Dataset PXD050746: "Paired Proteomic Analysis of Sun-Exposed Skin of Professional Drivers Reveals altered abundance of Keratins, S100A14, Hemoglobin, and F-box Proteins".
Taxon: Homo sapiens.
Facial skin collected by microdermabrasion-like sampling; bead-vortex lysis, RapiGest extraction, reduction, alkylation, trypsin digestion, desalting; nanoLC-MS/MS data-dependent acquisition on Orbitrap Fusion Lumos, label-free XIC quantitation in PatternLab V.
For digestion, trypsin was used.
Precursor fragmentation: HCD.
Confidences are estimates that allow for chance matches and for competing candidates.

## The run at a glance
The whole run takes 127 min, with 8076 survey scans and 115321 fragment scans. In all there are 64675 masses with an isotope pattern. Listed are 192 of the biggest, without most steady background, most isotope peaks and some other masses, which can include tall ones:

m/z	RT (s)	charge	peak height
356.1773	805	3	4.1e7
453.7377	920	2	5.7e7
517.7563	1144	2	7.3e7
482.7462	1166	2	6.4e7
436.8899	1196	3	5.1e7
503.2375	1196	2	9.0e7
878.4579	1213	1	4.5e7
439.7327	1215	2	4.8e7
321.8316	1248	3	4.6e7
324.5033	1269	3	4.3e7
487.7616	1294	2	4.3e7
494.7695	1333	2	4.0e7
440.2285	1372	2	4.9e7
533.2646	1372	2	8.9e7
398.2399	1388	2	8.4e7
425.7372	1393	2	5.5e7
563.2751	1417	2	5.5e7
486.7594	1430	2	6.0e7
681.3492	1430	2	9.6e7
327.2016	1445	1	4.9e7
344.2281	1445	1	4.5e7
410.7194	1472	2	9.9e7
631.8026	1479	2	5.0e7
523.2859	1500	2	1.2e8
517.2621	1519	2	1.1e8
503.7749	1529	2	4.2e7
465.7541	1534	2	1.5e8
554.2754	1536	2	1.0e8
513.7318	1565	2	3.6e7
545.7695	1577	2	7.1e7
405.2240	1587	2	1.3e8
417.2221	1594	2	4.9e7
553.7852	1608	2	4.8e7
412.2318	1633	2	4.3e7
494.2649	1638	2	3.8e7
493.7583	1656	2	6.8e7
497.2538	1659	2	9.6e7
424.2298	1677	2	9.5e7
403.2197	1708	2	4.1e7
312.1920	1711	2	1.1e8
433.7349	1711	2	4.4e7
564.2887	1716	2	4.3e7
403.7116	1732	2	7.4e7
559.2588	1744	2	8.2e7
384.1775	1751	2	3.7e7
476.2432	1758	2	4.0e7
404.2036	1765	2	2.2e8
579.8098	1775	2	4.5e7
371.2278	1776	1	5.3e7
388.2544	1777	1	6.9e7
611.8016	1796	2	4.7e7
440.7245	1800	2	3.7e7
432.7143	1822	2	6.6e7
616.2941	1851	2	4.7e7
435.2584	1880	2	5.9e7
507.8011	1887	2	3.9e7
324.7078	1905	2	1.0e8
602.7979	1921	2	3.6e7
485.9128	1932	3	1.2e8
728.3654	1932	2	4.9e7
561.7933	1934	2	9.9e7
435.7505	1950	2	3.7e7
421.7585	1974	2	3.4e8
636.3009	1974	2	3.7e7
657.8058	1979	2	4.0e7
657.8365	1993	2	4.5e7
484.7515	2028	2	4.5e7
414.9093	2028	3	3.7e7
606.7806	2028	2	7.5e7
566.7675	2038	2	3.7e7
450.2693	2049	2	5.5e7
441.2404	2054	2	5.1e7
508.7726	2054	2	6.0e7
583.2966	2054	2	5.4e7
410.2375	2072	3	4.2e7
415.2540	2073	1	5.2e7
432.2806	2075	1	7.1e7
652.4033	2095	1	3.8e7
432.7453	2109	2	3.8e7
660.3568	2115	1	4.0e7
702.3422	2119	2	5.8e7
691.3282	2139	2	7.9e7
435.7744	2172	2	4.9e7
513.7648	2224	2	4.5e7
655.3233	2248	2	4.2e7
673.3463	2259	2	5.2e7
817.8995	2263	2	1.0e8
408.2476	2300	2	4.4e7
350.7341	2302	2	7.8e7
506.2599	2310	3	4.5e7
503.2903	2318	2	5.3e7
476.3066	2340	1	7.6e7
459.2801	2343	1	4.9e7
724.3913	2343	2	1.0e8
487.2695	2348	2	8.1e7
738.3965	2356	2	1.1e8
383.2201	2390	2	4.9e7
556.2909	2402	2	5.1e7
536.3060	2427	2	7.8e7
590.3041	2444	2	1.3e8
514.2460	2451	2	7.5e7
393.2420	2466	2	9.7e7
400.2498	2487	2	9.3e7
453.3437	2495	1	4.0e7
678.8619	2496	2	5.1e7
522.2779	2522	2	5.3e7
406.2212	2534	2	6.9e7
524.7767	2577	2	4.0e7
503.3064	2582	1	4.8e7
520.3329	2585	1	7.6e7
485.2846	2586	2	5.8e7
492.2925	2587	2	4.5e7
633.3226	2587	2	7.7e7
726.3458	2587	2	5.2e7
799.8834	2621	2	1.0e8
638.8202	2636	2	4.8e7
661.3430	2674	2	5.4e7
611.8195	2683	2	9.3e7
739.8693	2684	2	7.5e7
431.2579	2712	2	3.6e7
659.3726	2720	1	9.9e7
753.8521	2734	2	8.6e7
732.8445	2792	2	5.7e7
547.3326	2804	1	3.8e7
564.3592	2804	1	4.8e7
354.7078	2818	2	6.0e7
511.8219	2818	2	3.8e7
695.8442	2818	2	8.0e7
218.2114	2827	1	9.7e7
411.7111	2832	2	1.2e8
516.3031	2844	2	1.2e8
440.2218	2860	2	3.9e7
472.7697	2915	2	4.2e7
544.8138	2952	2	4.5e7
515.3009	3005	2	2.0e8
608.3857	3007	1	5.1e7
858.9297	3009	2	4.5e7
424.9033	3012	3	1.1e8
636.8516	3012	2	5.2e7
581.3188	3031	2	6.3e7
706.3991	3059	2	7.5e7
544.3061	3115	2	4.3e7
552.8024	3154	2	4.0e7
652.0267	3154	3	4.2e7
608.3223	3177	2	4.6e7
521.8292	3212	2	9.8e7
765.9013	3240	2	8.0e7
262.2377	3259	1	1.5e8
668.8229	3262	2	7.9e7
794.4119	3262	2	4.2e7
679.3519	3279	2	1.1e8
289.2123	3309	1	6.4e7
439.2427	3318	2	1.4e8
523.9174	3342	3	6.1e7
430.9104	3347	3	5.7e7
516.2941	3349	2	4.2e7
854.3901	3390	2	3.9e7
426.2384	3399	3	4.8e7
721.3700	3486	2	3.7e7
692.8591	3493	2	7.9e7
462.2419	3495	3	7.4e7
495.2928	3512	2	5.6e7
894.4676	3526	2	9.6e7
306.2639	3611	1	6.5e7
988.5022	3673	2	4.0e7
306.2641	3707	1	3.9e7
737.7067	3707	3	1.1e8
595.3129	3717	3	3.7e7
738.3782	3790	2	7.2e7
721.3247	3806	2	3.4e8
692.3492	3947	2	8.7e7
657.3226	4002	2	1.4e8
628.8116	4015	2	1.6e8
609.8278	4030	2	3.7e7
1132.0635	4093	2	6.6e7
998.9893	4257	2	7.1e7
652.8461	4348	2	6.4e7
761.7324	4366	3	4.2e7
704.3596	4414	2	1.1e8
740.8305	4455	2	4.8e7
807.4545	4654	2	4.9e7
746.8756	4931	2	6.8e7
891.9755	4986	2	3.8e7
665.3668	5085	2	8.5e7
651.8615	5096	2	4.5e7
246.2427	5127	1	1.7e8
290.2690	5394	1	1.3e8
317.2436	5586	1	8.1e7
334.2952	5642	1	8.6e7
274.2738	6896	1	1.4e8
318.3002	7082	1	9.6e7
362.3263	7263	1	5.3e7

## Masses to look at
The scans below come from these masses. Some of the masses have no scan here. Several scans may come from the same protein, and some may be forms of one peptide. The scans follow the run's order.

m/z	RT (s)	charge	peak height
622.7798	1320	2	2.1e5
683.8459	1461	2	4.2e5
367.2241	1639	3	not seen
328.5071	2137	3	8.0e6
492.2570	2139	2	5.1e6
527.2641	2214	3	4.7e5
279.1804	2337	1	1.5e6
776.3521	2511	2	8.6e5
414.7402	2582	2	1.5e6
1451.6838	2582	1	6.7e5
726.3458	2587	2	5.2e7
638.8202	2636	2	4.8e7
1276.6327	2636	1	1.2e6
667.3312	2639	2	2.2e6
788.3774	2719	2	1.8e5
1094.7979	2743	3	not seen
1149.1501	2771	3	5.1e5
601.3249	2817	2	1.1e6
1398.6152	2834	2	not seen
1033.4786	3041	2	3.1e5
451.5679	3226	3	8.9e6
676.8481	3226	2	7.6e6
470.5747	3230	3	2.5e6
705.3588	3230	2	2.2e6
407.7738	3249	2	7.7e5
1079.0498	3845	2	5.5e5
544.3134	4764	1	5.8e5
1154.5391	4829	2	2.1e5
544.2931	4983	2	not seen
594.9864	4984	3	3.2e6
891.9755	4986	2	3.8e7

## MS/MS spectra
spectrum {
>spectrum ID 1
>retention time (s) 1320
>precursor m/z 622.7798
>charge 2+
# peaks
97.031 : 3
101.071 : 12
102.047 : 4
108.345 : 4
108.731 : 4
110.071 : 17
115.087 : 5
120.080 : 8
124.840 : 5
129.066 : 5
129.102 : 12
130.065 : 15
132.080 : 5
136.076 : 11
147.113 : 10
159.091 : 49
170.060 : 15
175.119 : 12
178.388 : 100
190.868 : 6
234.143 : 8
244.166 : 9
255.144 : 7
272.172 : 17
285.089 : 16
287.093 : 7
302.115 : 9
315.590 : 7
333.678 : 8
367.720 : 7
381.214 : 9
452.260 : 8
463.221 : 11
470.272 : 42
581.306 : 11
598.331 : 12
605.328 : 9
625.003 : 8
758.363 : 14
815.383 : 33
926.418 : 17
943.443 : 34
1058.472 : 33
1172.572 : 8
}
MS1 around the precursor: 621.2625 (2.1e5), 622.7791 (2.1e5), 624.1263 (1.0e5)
Putative peptide: WDQGC(+57.02)QPTPR
Confidence in the match: very high
Marked peaks:
y1 175.119
y2 272.172
y4 470.272
y5 598.331
y6 758.363
y7 815.383
y8 943.443
y9 1058.472
b2 302.115
y2-NH3 255.144
y4-H2O 452.260
y5-NH3 581.306
y8-NH3 926.418
y8-H2O²⁺ 463.221
imm Q 101.071
imm W 159.091

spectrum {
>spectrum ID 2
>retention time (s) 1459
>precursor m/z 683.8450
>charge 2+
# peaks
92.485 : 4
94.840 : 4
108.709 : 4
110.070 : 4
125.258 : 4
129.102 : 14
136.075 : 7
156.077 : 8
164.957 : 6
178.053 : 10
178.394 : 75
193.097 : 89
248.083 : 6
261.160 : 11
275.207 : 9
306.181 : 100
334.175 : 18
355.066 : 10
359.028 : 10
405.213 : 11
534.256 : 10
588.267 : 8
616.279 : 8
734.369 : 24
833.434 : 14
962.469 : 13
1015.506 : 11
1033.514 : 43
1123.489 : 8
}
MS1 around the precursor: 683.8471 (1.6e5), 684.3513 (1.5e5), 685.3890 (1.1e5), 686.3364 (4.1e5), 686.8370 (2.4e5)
Putative peptide: (+57.02)-YLAEVATGDDKK
Confidence in the match: very low
Marked peaks:
y2 275.207
y7 734.369
y8 833.434
y9 962.469
y10 1033.514
b2 334.175
b3 405.213
b4 534.256
y1-H2O 129.102
y10-H2O 1015.506
a1 193.097
a2 306.181
imm Y 136.075

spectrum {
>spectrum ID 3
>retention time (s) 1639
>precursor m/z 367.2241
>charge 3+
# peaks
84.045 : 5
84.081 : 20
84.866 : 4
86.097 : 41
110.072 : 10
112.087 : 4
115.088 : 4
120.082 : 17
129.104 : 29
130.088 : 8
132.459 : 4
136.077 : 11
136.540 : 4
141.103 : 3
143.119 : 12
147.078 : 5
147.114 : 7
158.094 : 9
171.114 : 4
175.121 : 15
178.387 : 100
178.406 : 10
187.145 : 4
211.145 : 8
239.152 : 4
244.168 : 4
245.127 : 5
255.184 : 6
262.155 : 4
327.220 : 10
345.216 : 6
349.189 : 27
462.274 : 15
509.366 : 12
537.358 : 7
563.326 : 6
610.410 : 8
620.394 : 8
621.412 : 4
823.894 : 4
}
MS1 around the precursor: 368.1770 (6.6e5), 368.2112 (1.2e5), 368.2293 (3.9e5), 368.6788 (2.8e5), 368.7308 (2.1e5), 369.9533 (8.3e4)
Putative peptide: AVRPLTLSSR
Confidence in the match: very high
Marked peaks:
y1 175.121
y2 262.155
y3 349.189
y4 462.274
y5 563.326
b2 171.114
b3 327.220
b5 537.358
y1-NH3 158.094
y2-NH3 245.127
b6-H2O 620.394
a2 143.119
a5 509.366
imm L/I 86.097
imm R-NH3 112.087

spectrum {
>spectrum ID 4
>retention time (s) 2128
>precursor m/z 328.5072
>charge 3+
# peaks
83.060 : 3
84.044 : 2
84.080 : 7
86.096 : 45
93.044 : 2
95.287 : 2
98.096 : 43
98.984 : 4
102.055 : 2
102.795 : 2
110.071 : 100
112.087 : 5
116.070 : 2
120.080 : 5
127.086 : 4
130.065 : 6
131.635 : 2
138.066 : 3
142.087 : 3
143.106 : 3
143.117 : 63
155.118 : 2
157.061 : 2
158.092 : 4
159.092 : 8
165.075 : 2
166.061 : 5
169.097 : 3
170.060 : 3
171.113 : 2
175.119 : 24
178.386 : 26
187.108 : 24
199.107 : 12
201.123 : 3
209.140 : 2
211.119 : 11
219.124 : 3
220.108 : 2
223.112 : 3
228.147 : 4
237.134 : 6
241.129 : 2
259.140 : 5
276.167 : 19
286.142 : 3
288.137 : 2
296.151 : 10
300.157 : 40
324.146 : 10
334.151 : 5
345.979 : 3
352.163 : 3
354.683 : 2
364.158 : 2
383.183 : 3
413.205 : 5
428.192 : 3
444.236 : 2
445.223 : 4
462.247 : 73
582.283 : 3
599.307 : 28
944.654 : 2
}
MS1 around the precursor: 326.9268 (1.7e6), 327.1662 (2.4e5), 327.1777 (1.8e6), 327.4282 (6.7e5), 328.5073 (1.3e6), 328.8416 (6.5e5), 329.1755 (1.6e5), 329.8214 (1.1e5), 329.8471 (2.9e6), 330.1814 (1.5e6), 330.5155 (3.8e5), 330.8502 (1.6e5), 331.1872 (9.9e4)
Putative peptide: (+57.02)-IDVHWTR
Confidence in the match: high
Marked peaks:
y1 175.119
y2 276.167
y3 462.247
y4 599.307
y4²⁺ 300.157
b1 171.113
b2 286.142
y1-NH3 158.092
y2-NH3 259.140
y3-H2O 444.236
y3-NH3 445.223
y3-NH3²⁺ 223.112
y4-NH3 582.283
a1 143.117
internal VH-CO 209.140
internal VH 237.134
internal WT 288.137
internal HW-CO 296.151
internal HW 324.146
internal DVH 352.163
imm L/I 86.096
imm H 110.071
imm R-NH3 112.087
imm W 159.092

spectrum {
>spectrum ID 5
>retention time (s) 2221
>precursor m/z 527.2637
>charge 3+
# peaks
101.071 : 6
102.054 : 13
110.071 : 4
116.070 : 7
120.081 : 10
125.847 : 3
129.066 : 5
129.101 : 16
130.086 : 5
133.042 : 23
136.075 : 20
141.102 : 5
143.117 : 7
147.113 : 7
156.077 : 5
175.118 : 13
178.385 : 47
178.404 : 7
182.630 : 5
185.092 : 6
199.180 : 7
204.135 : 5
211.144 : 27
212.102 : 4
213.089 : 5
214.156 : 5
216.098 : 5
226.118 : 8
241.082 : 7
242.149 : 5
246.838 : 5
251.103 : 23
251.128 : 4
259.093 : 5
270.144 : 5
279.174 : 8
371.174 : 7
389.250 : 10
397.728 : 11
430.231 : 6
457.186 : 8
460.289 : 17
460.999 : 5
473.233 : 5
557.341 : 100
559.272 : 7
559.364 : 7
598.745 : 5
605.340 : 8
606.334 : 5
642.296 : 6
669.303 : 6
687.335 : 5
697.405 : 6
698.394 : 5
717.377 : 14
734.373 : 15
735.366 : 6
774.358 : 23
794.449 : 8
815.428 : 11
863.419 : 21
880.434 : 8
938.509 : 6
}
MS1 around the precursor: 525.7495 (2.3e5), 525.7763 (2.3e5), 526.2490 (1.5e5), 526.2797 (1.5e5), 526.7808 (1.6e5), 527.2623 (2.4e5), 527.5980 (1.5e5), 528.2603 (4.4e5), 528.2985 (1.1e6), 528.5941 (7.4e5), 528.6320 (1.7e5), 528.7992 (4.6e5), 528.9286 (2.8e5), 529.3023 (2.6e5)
Putative peptide: KAYLEEEC(+57.02)PATLR
Confidence in the match: very high
Marked peaks:
y1 175.118
y3 389.250
y4 460.289
y5 557.341
y5²⁺ 279.174
y6 717.377
b5 605.340
b6 734.373
b7 863.419
internal PAT 270.144
imm E 102.054
imm C(cam) 133.042
imm Y 136.075

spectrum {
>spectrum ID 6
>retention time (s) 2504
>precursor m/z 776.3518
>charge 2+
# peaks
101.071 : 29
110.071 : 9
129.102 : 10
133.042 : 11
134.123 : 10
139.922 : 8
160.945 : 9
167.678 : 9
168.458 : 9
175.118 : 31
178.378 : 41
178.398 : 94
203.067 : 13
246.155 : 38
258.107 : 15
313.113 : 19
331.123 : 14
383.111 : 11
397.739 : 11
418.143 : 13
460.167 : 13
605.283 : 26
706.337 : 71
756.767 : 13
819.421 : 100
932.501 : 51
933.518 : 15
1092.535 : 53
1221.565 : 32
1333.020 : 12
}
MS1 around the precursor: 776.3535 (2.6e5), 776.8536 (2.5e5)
Putative peptide: DSQEC(+57.02)ILTETEAR
Confidence in the match: very high
Marked peaks:
y1 175.118
y2 246.155
y5 605.283
y6 706.337
y7 819.421
y8 932.501
y9 1092.535
y10 1221.565
b2 203.067
b3 331.123
b4 460.167
b3-H2O 313.113
internal QE 258.107
imm Q 101.071
imm C(cam) 133.042

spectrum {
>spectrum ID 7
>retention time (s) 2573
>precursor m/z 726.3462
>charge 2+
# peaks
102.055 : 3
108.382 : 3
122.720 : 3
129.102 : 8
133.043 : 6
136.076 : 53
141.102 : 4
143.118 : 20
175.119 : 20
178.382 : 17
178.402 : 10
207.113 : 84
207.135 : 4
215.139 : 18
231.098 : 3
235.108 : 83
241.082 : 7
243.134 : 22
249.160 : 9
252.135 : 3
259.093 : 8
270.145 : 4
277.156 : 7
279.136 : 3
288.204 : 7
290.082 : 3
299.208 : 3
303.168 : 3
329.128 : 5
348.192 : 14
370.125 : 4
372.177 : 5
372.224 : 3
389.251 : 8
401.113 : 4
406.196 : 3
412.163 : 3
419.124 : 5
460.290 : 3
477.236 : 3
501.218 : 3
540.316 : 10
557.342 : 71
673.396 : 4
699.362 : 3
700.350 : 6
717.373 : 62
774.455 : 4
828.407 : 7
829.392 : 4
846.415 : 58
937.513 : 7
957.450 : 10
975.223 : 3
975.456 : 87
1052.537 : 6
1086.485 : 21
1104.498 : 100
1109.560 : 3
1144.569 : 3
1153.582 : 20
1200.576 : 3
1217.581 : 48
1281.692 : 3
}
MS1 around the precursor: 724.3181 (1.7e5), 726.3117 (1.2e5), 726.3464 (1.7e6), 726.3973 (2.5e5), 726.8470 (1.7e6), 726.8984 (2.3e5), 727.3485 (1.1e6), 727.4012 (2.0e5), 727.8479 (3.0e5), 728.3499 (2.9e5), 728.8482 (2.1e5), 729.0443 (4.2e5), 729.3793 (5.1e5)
Compared with scan 5, the neutral mass is about 128.09 Da lighter. The peaks in common include that scan's y1, y3, y4, y5 and y6. Moved by the same mass: that scan's b5 to 477.236 (b4 here).
Putative peptide: AYLEEEC(+57.02)PATLR
Confidence in the match: very high
Marked peaks:
y1 175.119
y2 288.204
y3 389.251
y4 460.290
y5 557.342
y6 717.373
y7 846.415
y8 975.456
y9 1104.498
y10 1217.581
b2 235.108
b3 348.192
b4 477.236
y3-NH3 372.224
y5-NH3 540.316
y6-H2O 699.362
y6-NH3 700.350
y7-H2O 828.407
y7-NH3 829.392
y8-H2O 957.450
y9-H2O 1086.485
a2 207.113
internal TL 215.139
internal EE-CO 231.098
internal EE-H2O 241.082
internal LE 243.134
internal YL-CO 249.160
internal PAT-H2O 252.135
internal EE 259.093
internal PAT 270.145
internal YL 277.156
internal EC(+57.02) 290.082
internal C(+57.02)PA 329.128
internal LEE 372.177
internal EEC(+57.02)-H2O 401.113
internal YLE 406.196
internal EEC(+57.02) 419.124
internal LEEE 501.218
imm E 102.055
imm C(cam) 133.043
imm Y 136.076

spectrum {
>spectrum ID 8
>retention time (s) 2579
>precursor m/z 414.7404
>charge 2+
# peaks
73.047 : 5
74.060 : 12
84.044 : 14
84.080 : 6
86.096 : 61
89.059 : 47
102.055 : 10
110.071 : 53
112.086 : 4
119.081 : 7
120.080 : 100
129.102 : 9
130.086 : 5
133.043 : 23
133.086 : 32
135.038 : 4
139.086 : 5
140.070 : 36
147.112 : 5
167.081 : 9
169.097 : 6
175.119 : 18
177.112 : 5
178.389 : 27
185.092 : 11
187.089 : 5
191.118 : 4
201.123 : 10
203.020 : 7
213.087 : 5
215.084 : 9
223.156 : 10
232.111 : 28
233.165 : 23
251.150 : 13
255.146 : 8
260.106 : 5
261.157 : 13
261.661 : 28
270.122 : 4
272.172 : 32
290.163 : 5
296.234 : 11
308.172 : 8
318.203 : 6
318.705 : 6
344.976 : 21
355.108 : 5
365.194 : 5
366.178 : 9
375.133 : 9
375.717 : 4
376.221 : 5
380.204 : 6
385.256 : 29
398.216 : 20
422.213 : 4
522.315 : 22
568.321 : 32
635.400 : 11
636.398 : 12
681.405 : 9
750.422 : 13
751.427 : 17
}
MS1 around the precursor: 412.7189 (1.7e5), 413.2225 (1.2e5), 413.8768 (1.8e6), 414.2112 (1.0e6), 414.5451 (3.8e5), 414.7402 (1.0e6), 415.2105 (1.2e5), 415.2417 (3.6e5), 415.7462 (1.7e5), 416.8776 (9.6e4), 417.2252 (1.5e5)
Putative peptide: FLGIHGGK
Confidence in the match: moderate
Marked peaks:
y1 147.112
y4 398.216
y7 681.405
b2 261.157
b5 568.321
y1-H2O 129.102
y1-NH3 130.086
y4-H2O 380.204
a2 233.165
internal GIH 308.172
internal GIHG 365.194
imm K-NH3 84.080
imm L/I 86.096
imm H 110.071
imm F 120.080

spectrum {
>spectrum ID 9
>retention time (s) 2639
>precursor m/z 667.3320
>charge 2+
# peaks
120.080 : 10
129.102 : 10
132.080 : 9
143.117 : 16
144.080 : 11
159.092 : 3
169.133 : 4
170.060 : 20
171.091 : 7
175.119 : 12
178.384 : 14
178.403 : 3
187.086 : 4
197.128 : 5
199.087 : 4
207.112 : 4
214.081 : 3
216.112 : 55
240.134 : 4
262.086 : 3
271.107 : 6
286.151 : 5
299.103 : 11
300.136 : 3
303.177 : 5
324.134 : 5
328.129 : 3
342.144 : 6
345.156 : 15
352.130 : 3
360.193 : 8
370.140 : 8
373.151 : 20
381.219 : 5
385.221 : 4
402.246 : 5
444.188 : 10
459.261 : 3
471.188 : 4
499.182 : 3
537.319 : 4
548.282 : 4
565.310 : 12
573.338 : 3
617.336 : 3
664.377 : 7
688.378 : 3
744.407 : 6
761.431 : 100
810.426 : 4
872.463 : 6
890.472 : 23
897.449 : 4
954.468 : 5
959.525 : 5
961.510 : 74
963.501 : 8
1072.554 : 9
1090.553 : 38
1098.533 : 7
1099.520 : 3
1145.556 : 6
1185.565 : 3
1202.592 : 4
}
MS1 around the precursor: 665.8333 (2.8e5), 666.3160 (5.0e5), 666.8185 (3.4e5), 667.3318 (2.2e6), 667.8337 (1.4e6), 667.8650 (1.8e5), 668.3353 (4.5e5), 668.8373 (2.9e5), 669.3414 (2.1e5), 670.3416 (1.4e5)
Putative peptide: (+57.02)-WEAEPVYVQR
Confidence in the match: high
Marked peaks:
y1 175.119
y2 303.177
y3 402.246
y4 565.310
y5 664.377
y6 761.431
y6²⁺ 381.219
y7 890.472
y8 961.510
y9 1090.553
b2 373.151
b3 444.188
y2-NH3 286.151
y3-NH3 385.221
y4-NH3 548.282
y6-NH3 744.407
y7-H2O 872.463
a1 216.112
a2 345.156
internal PV-CO 169.133
internal PV 197.128
internal PVY 360.193
internal PVYV 459.261
imm W 159.092

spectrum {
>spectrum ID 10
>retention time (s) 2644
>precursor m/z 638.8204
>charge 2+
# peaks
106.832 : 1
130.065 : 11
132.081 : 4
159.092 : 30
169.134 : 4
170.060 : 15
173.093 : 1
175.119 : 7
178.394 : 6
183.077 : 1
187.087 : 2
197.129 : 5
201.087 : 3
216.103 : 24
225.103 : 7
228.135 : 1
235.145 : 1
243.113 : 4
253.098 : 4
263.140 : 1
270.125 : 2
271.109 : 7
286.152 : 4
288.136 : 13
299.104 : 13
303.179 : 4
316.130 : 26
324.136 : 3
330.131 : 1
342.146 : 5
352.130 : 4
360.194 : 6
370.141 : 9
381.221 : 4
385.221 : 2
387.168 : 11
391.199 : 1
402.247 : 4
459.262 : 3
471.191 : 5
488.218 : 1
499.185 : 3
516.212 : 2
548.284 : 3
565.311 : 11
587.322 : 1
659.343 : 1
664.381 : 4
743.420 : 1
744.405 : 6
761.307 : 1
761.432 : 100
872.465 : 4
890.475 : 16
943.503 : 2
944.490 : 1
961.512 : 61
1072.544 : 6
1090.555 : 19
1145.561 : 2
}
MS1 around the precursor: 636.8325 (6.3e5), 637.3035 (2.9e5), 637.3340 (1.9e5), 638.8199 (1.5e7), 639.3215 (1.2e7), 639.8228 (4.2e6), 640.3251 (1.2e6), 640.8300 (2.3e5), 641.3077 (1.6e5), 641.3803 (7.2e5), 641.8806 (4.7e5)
Relative to scan 9, the neutral mass is about 57.02 Da lighter. The peaks in common include that scan's y3, y4, y5, y6, y6²⁺, y7, y8 and y9. Shifted by that mass: scan 9's b2 to 316.130, b3 to 387.168.
Putative peptide: WEAEPVYVQR
Confidence in the match: very high
Marked peaks:
y1 175.119
y2 303.179
y3 402.247
y4 565.311
y5 664.381
y6 761.432
y6²⁺ 381.221
y7 890.475
y8 961.512
y9 1090.555
b2 316.130
b3 387.168
b4 516.212
y2-NH3 286.152
y3-NH3 385.221
y4-NH3 548.284
y6-NH3 744.405
y7-H2O 872.465
y8-H2O 943.503
y8-NH3 944.490
y9-H2O 1072.544
a2 288.136
a4 488.218
internal PV-CO 169.134
internal EA-CO 173.093
internal EA-H2O 183.077
internal PV 197.129
internal EA 201.087
internal VQ 228.135
internal VY-CO 235.145
internal VY 263.140
internal EAE 330.131
internal PVY 360.194
internal YVQ 391.199
internal PVYV 459.262
internal PVYVQ 587.322
imm W 159.092

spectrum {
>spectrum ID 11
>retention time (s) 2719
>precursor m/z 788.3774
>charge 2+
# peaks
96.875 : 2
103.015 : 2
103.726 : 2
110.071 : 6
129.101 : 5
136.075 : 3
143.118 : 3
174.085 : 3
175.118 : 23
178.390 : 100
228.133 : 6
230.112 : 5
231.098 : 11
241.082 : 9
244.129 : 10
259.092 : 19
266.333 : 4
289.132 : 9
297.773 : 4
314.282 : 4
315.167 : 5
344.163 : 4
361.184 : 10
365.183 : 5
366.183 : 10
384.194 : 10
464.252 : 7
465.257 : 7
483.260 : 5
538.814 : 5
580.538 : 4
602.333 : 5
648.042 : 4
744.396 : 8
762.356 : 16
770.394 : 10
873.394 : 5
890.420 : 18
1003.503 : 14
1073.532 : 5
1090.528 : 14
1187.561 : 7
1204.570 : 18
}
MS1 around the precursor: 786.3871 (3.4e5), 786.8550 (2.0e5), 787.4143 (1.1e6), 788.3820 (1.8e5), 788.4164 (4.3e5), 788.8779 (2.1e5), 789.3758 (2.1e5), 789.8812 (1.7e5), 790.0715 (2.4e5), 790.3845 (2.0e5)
Putative peptide: EEINSLQC(+57.02)QLGER
Confidence in the match: very high
Marked peaks:
y1 175.118
y3 361.184
y5 602.333
y6 762.356
y7 890.420
y8 1003.503
y9 1090.528
y10 1204.570
b2 259.092
y3-NH3 344.163
y7-NH3 873.394
y10-NH3 1187.561
b2-H2O 241.082
a2 231.098
internal IN 228.133
internal INS 315.167

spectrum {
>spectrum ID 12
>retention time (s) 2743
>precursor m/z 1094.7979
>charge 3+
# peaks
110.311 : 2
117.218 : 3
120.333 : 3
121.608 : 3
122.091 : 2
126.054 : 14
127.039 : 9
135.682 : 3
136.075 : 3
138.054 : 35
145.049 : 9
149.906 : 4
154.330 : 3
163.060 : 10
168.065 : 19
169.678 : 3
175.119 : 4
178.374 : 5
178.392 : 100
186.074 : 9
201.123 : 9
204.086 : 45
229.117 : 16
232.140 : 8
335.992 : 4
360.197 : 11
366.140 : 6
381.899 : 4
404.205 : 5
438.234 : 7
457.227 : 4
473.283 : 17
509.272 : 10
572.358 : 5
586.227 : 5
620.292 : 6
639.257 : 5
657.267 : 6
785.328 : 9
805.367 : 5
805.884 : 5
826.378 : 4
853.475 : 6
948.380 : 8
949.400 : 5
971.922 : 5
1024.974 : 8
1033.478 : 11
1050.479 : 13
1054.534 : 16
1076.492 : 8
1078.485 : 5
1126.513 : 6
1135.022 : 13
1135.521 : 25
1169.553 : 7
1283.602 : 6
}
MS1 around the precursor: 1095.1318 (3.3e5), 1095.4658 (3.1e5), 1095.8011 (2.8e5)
Putative peptide: DIVEYYNDSNGSHVLQGR, carrying an N-glycan of composition HexNAc2Hex5 (+1216.423 Da) at an undetermined site
Confidence in the match: high
Marked peaks:
y1 175.119
y2 232.140
y3 360.197
y4 473.283
y5 572.358
y8 853.475
y10 1054.534
y11 1169.553
y12 1283.602
y14²⁺ 805.367
b2 229.117
b4 457.227
b5 620.292
a2 201.123
oxonium HexNAc fragment 138.054
oxonium HexNAc-2H2O 168.065
oxonium HexNAc-H2O 186.074
oxonium HexNAc 204.086
oxonium HexHexNAc 366.140
Y0²⁺ 1033.478
Y1²⁺ 1135.022
imm Y 136.075
Y1²⁺ isotope 1135.521

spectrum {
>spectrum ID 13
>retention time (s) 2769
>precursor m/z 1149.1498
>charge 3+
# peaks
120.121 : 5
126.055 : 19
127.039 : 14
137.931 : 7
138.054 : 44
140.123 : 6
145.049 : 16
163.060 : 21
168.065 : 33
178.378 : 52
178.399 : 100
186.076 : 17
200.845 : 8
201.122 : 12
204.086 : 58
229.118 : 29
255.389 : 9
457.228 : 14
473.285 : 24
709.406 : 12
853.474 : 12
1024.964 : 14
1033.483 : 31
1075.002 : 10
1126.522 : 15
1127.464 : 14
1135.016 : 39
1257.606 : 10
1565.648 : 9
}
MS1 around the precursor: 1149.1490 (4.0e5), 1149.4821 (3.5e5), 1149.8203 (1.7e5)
Putative peptide: none found

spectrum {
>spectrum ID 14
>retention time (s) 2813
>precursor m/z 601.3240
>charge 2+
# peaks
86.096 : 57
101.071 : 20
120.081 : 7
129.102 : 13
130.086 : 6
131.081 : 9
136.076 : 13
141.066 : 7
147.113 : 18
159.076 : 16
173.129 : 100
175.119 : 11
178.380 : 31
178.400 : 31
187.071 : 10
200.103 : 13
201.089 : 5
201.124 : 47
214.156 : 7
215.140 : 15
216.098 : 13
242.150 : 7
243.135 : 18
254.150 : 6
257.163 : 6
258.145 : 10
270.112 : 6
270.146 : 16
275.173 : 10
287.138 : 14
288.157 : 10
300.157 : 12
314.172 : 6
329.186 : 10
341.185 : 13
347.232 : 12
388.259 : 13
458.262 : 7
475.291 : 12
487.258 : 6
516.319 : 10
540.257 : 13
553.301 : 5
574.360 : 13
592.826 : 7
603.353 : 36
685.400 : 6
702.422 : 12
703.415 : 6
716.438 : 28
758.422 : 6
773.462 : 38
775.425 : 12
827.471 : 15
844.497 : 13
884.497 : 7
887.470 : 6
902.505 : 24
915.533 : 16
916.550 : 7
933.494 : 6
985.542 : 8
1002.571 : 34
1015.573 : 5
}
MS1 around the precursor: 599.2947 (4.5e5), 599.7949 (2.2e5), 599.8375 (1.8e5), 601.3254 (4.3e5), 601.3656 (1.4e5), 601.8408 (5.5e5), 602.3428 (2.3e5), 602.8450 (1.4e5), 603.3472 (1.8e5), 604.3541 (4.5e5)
Putative peptide: ADLEAQVQSLK
Confidence in the match: very high
Marked peaks:
y1 147.113
y3 347.232
y4 475.291
y5 574.360
y6 702.422
y7 773.462
y8 902.505
y9 1015.573
b2 187.071
b3 300.157
y1-H2O 129.102
y1-NH3 130.086
y4-NH3 458.262
y6-NH3 685.400
y8-H2O 884.497
a2 159.076
parent-NH3²⁺ 592.826
internal LEA 314.172
internal QSL 329.186
imm L/I 86.096
imm Q 101.071

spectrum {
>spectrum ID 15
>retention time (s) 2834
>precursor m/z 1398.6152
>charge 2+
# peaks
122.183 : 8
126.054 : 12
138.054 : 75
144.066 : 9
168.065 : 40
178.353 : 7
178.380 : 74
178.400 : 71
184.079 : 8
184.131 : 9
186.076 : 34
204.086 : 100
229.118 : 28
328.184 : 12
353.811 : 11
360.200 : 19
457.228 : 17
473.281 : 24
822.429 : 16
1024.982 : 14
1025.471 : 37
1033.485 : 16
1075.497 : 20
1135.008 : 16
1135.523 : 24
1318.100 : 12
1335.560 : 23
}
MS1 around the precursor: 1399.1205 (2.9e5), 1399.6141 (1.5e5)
Putative peptide: DIVEYYNDSNGSHVLQGR with an N-glycan of composition HexNAc2Hex2 (+730.264 Da); the site is not settled
Confidence in the match: high
Marked peaks:
y3 360.200
y4 473.281
b2 229.118
b3 328.184
b4 457.228
oxonium HexNAc fragment 138.054
oxonium HexNAc fragment 144.066
oxonium HexNAc-2H2O 168.065
oxonium HexNAc-H2O 186.076
oxonium HexNAc 204.086
Y0²⁺ 1033.485
Y1²⁺ 1135.008

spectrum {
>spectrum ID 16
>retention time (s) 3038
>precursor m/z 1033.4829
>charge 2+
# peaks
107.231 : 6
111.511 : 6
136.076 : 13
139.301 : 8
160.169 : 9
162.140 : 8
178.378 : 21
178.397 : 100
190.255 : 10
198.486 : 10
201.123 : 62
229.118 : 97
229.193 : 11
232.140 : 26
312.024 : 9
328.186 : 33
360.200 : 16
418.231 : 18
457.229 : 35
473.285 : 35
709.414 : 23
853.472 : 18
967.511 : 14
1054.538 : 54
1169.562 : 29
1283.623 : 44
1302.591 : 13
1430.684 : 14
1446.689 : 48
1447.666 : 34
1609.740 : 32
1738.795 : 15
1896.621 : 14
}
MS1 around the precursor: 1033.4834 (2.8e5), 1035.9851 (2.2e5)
Putative peptide: DIVEYYNDSNGSHVLQGR
Confidence in the match: very high
Marked peaks:
y2 232.140
y3 360.200
y4 473.285
y6 709.414
y8 853.472
y9 967.511
y10 1054.538
y11 1169.562
y12 1283.623
y13 1446.689
y14 1609.740
y15 1738.795
b2 229.118
b3 328.186
b4 457.229
a2 201.123
imm Y 136.076

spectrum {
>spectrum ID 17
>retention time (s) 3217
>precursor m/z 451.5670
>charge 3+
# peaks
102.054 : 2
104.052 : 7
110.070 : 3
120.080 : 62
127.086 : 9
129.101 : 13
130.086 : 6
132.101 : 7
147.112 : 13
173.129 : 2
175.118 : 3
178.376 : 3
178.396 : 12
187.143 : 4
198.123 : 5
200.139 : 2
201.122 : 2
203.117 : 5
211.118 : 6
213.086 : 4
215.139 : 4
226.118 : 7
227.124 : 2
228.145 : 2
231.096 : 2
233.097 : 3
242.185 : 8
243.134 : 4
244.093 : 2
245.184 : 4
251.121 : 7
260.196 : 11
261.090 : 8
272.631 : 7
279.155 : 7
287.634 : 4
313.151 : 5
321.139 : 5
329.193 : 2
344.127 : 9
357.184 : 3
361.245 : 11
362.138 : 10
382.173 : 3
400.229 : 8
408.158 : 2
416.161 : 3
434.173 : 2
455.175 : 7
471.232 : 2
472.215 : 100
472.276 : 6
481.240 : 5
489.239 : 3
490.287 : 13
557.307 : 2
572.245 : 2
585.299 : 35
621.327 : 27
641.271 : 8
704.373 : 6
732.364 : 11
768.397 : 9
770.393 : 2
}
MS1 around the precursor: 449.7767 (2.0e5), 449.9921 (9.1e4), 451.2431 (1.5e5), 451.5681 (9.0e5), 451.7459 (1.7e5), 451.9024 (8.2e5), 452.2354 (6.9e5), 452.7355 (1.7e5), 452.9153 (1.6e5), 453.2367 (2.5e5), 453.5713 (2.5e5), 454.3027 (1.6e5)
Putative peptide: AREDIFMETLK
Confidence in the match: very high
Marked peaks:
y1 147.112
y2 260.196
y3 361.245
y4 490.287
y5 621.327
y6 768.397
b2 228.145
b3 357.184
b4 472.215
b5 585.299
b6 732.364
y1-H2O 129.101
y1-NH3 130.086
y2-H2O 242.185
y4-H2O 472.276
b2-NH3 211.118
a3 329.193
a5 557.307
a6 704.373
internal TL-CO 187.143
internal ET-H2O 213.086
internal TL 215.139
internal ET 231.096
internal ME-CO 233.097
internal ME 261.090
internal MET-H2O 344.127
internal MET 362.138
internal FME 408.158
imm E 102.054
imm M 104.052
imm F 120.080

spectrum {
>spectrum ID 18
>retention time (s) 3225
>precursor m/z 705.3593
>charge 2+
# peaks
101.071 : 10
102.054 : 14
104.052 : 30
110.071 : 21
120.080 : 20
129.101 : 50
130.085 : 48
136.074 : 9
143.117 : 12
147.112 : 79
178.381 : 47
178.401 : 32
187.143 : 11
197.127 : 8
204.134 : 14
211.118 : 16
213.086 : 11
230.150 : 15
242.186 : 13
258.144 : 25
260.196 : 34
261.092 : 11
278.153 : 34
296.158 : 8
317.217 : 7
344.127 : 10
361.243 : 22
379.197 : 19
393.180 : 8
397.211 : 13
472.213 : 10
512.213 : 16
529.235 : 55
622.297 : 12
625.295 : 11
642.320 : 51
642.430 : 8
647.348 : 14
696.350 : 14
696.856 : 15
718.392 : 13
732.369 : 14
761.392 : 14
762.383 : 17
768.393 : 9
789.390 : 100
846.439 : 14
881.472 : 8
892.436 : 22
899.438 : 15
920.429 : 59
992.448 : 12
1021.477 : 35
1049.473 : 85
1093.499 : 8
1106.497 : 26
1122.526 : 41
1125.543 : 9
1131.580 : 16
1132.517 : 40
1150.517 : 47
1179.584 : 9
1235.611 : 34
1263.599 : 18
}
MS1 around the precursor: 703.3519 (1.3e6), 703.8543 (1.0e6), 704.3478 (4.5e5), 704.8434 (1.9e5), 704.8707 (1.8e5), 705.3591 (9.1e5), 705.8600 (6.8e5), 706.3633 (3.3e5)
Against scan 17, the neutral mass is about 57.02 Da heavier. Shared peaks include that scan's y1, y2, y3 and y6. Shifted by that mass: that scan's b4 to 529.235, b5 to 642.320, b6 to 789.390.
Putative peptide: (+57.02)-AREDIFMETLK
Confidence in the match: low
Other contenders: ARE(+57.02)DIFMETLK - very low; ARED(+57.02)IFMETLK - very low
Marked peaks, assuming the first:
y1 147.112
y2 260.196
y3 361.243
y6 768.393
y7 881.472
y9 1125.543
b4 529.235
b5 642.320
b6 789.390
b7 920.429
b8 1049.473
b9 1150.517
b10 1263.599
y1-H2O 129.101
y1-NH3 130.085
y2-H2O 242.186
b4-NH3 512.213
b5-NH3 625.295
b9-H2O 1132.517
a1 101.071
a6 761.392
a7 892.436
a8 1021.477
a9 1122.526
a10 1235.611
parent-H2O²⁺ 696.350
imm E 102.054
imm M 104.052
imm F 120.080
parent-H2O²⁺ isotope 696.856

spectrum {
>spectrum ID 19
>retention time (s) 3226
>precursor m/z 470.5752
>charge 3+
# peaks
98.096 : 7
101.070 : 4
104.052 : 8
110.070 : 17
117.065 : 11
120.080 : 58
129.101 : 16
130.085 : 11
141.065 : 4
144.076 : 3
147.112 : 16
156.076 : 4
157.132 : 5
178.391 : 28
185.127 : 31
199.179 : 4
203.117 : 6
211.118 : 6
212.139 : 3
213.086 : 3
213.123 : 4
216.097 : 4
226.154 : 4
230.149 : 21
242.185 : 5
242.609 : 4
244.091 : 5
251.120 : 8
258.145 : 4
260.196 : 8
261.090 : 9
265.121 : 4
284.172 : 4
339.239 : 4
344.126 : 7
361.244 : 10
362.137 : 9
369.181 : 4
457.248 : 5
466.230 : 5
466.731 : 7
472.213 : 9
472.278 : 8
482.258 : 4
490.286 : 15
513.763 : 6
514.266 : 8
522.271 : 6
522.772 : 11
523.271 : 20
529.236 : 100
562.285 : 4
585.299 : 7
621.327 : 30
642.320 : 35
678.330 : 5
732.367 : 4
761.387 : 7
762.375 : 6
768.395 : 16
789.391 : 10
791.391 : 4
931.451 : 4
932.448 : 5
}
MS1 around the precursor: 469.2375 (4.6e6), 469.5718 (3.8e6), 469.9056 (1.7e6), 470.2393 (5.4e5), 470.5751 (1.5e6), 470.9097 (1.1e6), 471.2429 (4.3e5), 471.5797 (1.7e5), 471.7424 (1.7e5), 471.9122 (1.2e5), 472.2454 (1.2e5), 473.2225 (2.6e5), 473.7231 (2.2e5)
Putative peptide: (+57.02)-AREDIFMETLK
Confidence in the match: very low
Other contenders: ARE(+57.02)DIFMETLK - very low; ARED(+57.02)IFMETLK - very low
Marked peaks, assuming the first:
y1 147.112
y2 260.196
y3 361.244
y4 490.286
y5 621.327
y6 768.395
b4 529.236
b4²⁺ 265.121
b5 642.320
b6 789.391
y1-H2O 129.101
y1-NH3 130.085
y2-H2O 242.185
y4-H2O 472.278
a1 101.070
internal ME 261.090
internal MET-H2O 344.126
internal MET 362.137
imm M 104.052
imm F 120.080

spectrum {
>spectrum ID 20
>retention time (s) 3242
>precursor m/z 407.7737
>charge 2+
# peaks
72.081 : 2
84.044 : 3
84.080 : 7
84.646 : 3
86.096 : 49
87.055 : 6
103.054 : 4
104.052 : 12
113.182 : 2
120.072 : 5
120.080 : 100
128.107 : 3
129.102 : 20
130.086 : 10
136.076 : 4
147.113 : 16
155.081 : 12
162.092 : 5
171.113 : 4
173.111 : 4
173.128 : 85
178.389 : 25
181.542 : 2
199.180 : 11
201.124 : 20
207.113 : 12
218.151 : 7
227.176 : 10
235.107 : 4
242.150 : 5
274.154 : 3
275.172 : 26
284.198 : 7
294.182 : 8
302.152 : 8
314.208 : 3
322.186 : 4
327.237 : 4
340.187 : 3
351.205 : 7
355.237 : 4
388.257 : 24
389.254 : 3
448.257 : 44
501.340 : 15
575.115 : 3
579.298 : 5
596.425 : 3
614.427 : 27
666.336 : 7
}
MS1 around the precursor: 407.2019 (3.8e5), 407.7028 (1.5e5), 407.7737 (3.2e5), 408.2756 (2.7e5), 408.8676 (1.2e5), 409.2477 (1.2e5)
Putative peptide: TVLLLQK
Confidence in the match: moderate
Other contenders: LSIILQK - very low
Marked peaks, assuming the first:
y1 147.113
y2 275.172
y3 388.257
y4 501.340
y5 614.427
b2 201.124
b3 314.208
y1-H2O 129.102
y1-NH3 130.086
a2 173.128
internal LL-CO 199.180
internal LL 227.176
internal LQ 242.150
internal LLQ 355.237
imm V 72.081
imm Q-NH3 84.044
imm K-NH3 84.080
imm L/I 86.096

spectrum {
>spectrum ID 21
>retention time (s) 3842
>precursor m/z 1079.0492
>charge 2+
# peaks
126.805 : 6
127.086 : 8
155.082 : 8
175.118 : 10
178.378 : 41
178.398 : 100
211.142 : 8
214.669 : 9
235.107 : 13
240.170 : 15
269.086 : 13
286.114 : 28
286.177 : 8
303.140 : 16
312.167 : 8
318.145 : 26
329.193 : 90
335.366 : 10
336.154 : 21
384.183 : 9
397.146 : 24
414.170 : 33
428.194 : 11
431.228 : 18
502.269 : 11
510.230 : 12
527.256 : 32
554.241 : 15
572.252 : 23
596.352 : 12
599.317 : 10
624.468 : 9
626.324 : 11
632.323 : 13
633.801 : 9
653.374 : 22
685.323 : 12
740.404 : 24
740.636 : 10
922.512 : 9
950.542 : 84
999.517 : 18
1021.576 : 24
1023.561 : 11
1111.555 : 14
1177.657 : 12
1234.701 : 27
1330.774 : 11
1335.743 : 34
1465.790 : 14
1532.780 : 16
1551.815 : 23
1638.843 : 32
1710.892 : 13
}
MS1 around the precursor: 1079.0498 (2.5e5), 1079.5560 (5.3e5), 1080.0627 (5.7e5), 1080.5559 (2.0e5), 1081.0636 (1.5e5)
Putative peptide: no confident match

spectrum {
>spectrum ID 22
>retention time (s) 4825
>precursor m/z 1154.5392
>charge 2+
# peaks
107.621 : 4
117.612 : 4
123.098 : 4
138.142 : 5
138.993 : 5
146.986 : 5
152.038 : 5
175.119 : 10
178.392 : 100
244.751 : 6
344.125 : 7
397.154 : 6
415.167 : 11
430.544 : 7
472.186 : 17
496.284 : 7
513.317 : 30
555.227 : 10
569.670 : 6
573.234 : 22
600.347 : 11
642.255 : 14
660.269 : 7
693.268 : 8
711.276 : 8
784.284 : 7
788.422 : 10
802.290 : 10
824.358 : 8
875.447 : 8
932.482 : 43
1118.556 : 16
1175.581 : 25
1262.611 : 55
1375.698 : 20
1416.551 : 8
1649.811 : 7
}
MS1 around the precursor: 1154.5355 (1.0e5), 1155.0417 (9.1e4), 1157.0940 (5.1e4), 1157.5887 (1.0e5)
Putative peptide: C(+39.99)VTAGTSC(+57.02)LISGWGSTSSPQLR
Confidence in the match: moderate
Marked peaks:
y1 175.119
y4 513.317
y5 600.347
y7 788.422
y9 932.482
y10 1118.556
y11 1175.581
y12 1262.611
y13 1375.698
b3 344.125
b4 415.167
b5 472.186
b6 573.234
b7 660.269
y4-NH3 496.284
b4-H2O 397.154
b6-H2O 555.227
b7-H2O 642.255
b8-H2O 802.290

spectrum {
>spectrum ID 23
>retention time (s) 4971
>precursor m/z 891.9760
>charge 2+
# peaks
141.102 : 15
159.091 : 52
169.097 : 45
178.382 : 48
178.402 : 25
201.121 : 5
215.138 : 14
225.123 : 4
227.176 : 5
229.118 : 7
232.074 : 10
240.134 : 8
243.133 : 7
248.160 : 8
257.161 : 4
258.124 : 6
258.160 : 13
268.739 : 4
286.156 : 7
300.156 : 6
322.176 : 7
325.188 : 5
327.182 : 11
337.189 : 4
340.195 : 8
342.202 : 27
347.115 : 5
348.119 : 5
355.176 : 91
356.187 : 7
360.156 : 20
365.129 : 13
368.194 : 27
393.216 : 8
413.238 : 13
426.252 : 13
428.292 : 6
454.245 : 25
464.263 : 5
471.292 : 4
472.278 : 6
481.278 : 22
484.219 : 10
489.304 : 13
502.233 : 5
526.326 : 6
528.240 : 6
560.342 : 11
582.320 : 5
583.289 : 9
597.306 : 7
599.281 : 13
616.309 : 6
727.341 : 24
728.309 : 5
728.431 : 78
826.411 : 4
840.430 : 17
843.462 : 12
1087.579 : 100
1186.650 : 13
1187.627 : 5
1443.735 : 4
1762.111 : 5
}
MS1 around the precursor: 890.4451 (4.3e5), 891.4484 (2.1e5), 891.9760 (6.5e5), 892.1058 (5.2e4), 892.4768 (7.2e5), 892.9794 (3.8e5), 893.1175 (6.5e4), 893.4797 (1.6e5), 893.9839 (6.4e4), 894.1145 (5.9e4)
Putative peptide: EIPAWVPFDPAAQITK
Confidence in the match: very high
Marked peaks:
y2 248.160
y4 489.304
y5 560.342
y7 728.431
y8 843.462
y10 1087.579
y11 1186.650
b2 243.133
b5 597.306
y4-H2O 471.292
y4-NH3 472.278
b2-H2O 225.123
b3-H2O 322.176
b4-H2O 393.216
a2 215.138
internal PAA 240.134
internal PAW 355.176
internal PFD 360.156
internal PAAQ 368.194
internal PAWV 454.245
internal PAAQI 481.278
internal PFDPAA 599.281
imm W 159.091

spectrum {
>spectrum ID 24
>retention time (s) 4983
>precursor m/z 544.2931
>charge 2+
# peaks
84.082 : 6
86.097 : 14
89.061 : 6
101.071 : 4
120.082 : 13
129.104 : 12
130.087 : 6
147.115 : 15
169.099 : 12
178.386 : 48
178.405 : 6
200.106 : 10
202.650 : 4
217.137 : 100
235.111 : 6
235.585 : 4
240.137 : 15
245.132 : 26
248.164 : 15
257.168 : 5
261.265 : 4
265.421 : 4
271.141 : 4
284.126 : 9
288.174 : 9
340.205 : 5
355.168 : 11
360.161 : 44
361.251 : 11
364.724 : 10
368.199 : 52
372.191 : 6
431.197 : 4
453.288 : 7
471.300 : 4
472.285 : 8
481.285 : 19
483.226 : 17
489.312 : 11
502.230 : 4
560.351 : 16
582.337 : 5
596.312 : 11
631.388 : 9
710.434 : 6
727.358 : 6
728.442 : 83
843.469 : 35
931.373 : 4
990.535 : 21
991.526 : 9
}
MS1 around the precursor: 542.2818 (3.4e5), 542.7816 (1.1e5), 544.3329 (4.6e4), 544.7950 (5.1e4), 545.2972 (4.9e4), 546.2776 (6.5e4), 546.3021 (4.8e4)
Compared with scan 23, this peptide measures about 695.37 Da lighter. Recurring here: that scan's y2, y4, y5, y7 and y8.
Putative peptide: PFDPAAQITK
Confidence in the match: very high
Marked peaks:
y1 147.115
y2 248.164
y3 361.251
y4 489.312
y5 560.351
y6 631.388
y7 728.442
y7²⁺ 364.724
y8 843.469
y9 990.535
b2 245.132
b3 360.161
b7 727.358
y1-H2O 129.104
y1-NH3 130.087
y4-H2O 471.300
y4-NH3 472.285
y7-H2O 710.434
a2 217.137
internal PA 169.099
internal AQ 200.106
internal PAA 240.137
internal DPAA 355.168
internal PAAQ 368.199
internal FDPA 431.197
internal PAAQI 481.285
internal PAAQIT 582.337
imm K-NH3 84.082
imm L/I 86.097
imm Q 101.071
imm F 120.082

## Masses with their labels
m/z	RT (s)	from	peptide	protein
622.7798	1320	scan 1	WDQGC(+57.02)QPTPR	KRT39 (or a close relative)
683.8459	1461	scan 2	(+57.02)-YLAEVATGDDKK (only a guess)	SFN, if the peptide is right
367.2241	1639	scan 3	AVRPLTLSSR	KLK11
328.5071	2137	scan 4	(+57.02)-IDVHWTR	AZGP1
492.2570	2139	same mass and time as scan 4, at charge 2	(+57.02)-IDVHWTR	AZGP1
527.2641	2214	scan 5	KAYLEEEC(+57.02)PATLR	AZGP1
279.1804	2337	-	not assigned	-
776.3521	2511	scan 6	DSQEC(+57.02)ILTETEAR	KRT39 (or a close relative)
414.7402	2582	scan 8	FLGIHGGK (uncertain)	IL1RN, if the peptide is right
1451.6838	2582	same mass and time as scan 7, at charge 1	AYLEEEC(+57.02)PATLR	AZGP1
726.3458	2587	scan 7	AYLEEEC(+57.02)PATLR	AZGP1
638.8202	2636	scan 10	WEAEPVYVQR	AZGP1
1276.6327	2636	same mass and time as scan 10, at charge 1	WEAEPVYVQR	AZGP1
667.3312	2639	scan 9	(+57.02)-WEAEPVYVQR	AZGP1
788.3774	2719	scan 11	EEINSLQC(+57.02)QLGER	KRT39 (or a close relative)
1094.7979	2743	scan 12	DIVEYYNDSNGSHVLQGR plus an N-glycan of composition HexNAc2Hex5 (+1216.423 Da), site not determined	AZGP1
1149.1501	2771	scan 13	not assigned	-
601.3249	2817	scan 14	ADLEAQVQSLK	KRT39 (or a close relative)
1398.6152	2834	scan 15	DIVEYYNDSNGSHVLQGR plus an N-glycan of composition HexNAc2Hex2 (+730.264 Da), site not determined	AZGP1
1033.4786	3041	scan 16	DIVEYYNDSNGSHVLQGR	AZGP1
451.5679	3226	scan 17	AREDIFMETLK	AZGP1
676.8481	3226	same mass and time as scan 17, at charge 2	AREDIFMETLK	AZGP1
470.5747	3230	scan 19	(+57.02)-AREDIFMETLK (only a guess)	AZGP1, if the peptide is right
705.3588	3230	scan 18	(+57.02)-AREDIFMETLK (uncertain)	AZGP1, if the peptide is right
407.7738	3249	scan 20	TVLLLQK (uncertain)	-
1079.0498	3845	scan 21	not assigned	-
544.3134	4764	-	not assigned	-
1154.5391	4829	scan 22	C(+39.99)VTAGTSC(+57.02)LISGWGSTSSPQLR (uncertain)	KLK11, if the peptide is right
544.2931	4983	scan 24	PFDPAAQITK	AZGP1
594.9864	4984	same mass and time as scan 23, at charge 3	EIPAWVPFDPAAQITK	AZGP1
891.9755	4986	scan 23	EIPAWVPFDPAAQITK	AZGP1

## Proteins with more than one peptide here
- Scans 1, 6, 11 and 14: 4 peptides of Keratin, type I cytoskeletal 39 (KRT39, Q6A163). These scans cover residues 55-64, 214-224, 236-248 and 334-346 of its 491 residues.
- Scans 4, 5, 7, 9, 10, 12, 15, 16, 17, 23 and 24: 8 peptides of Zinc-alpha-2-glycoprotein (AZGP1, P25311). These scans cover residues 92-120, 150-165, 168-177, 179-191 and 235-241 of its 298 residues. Scans 18 and 19 may belong here too.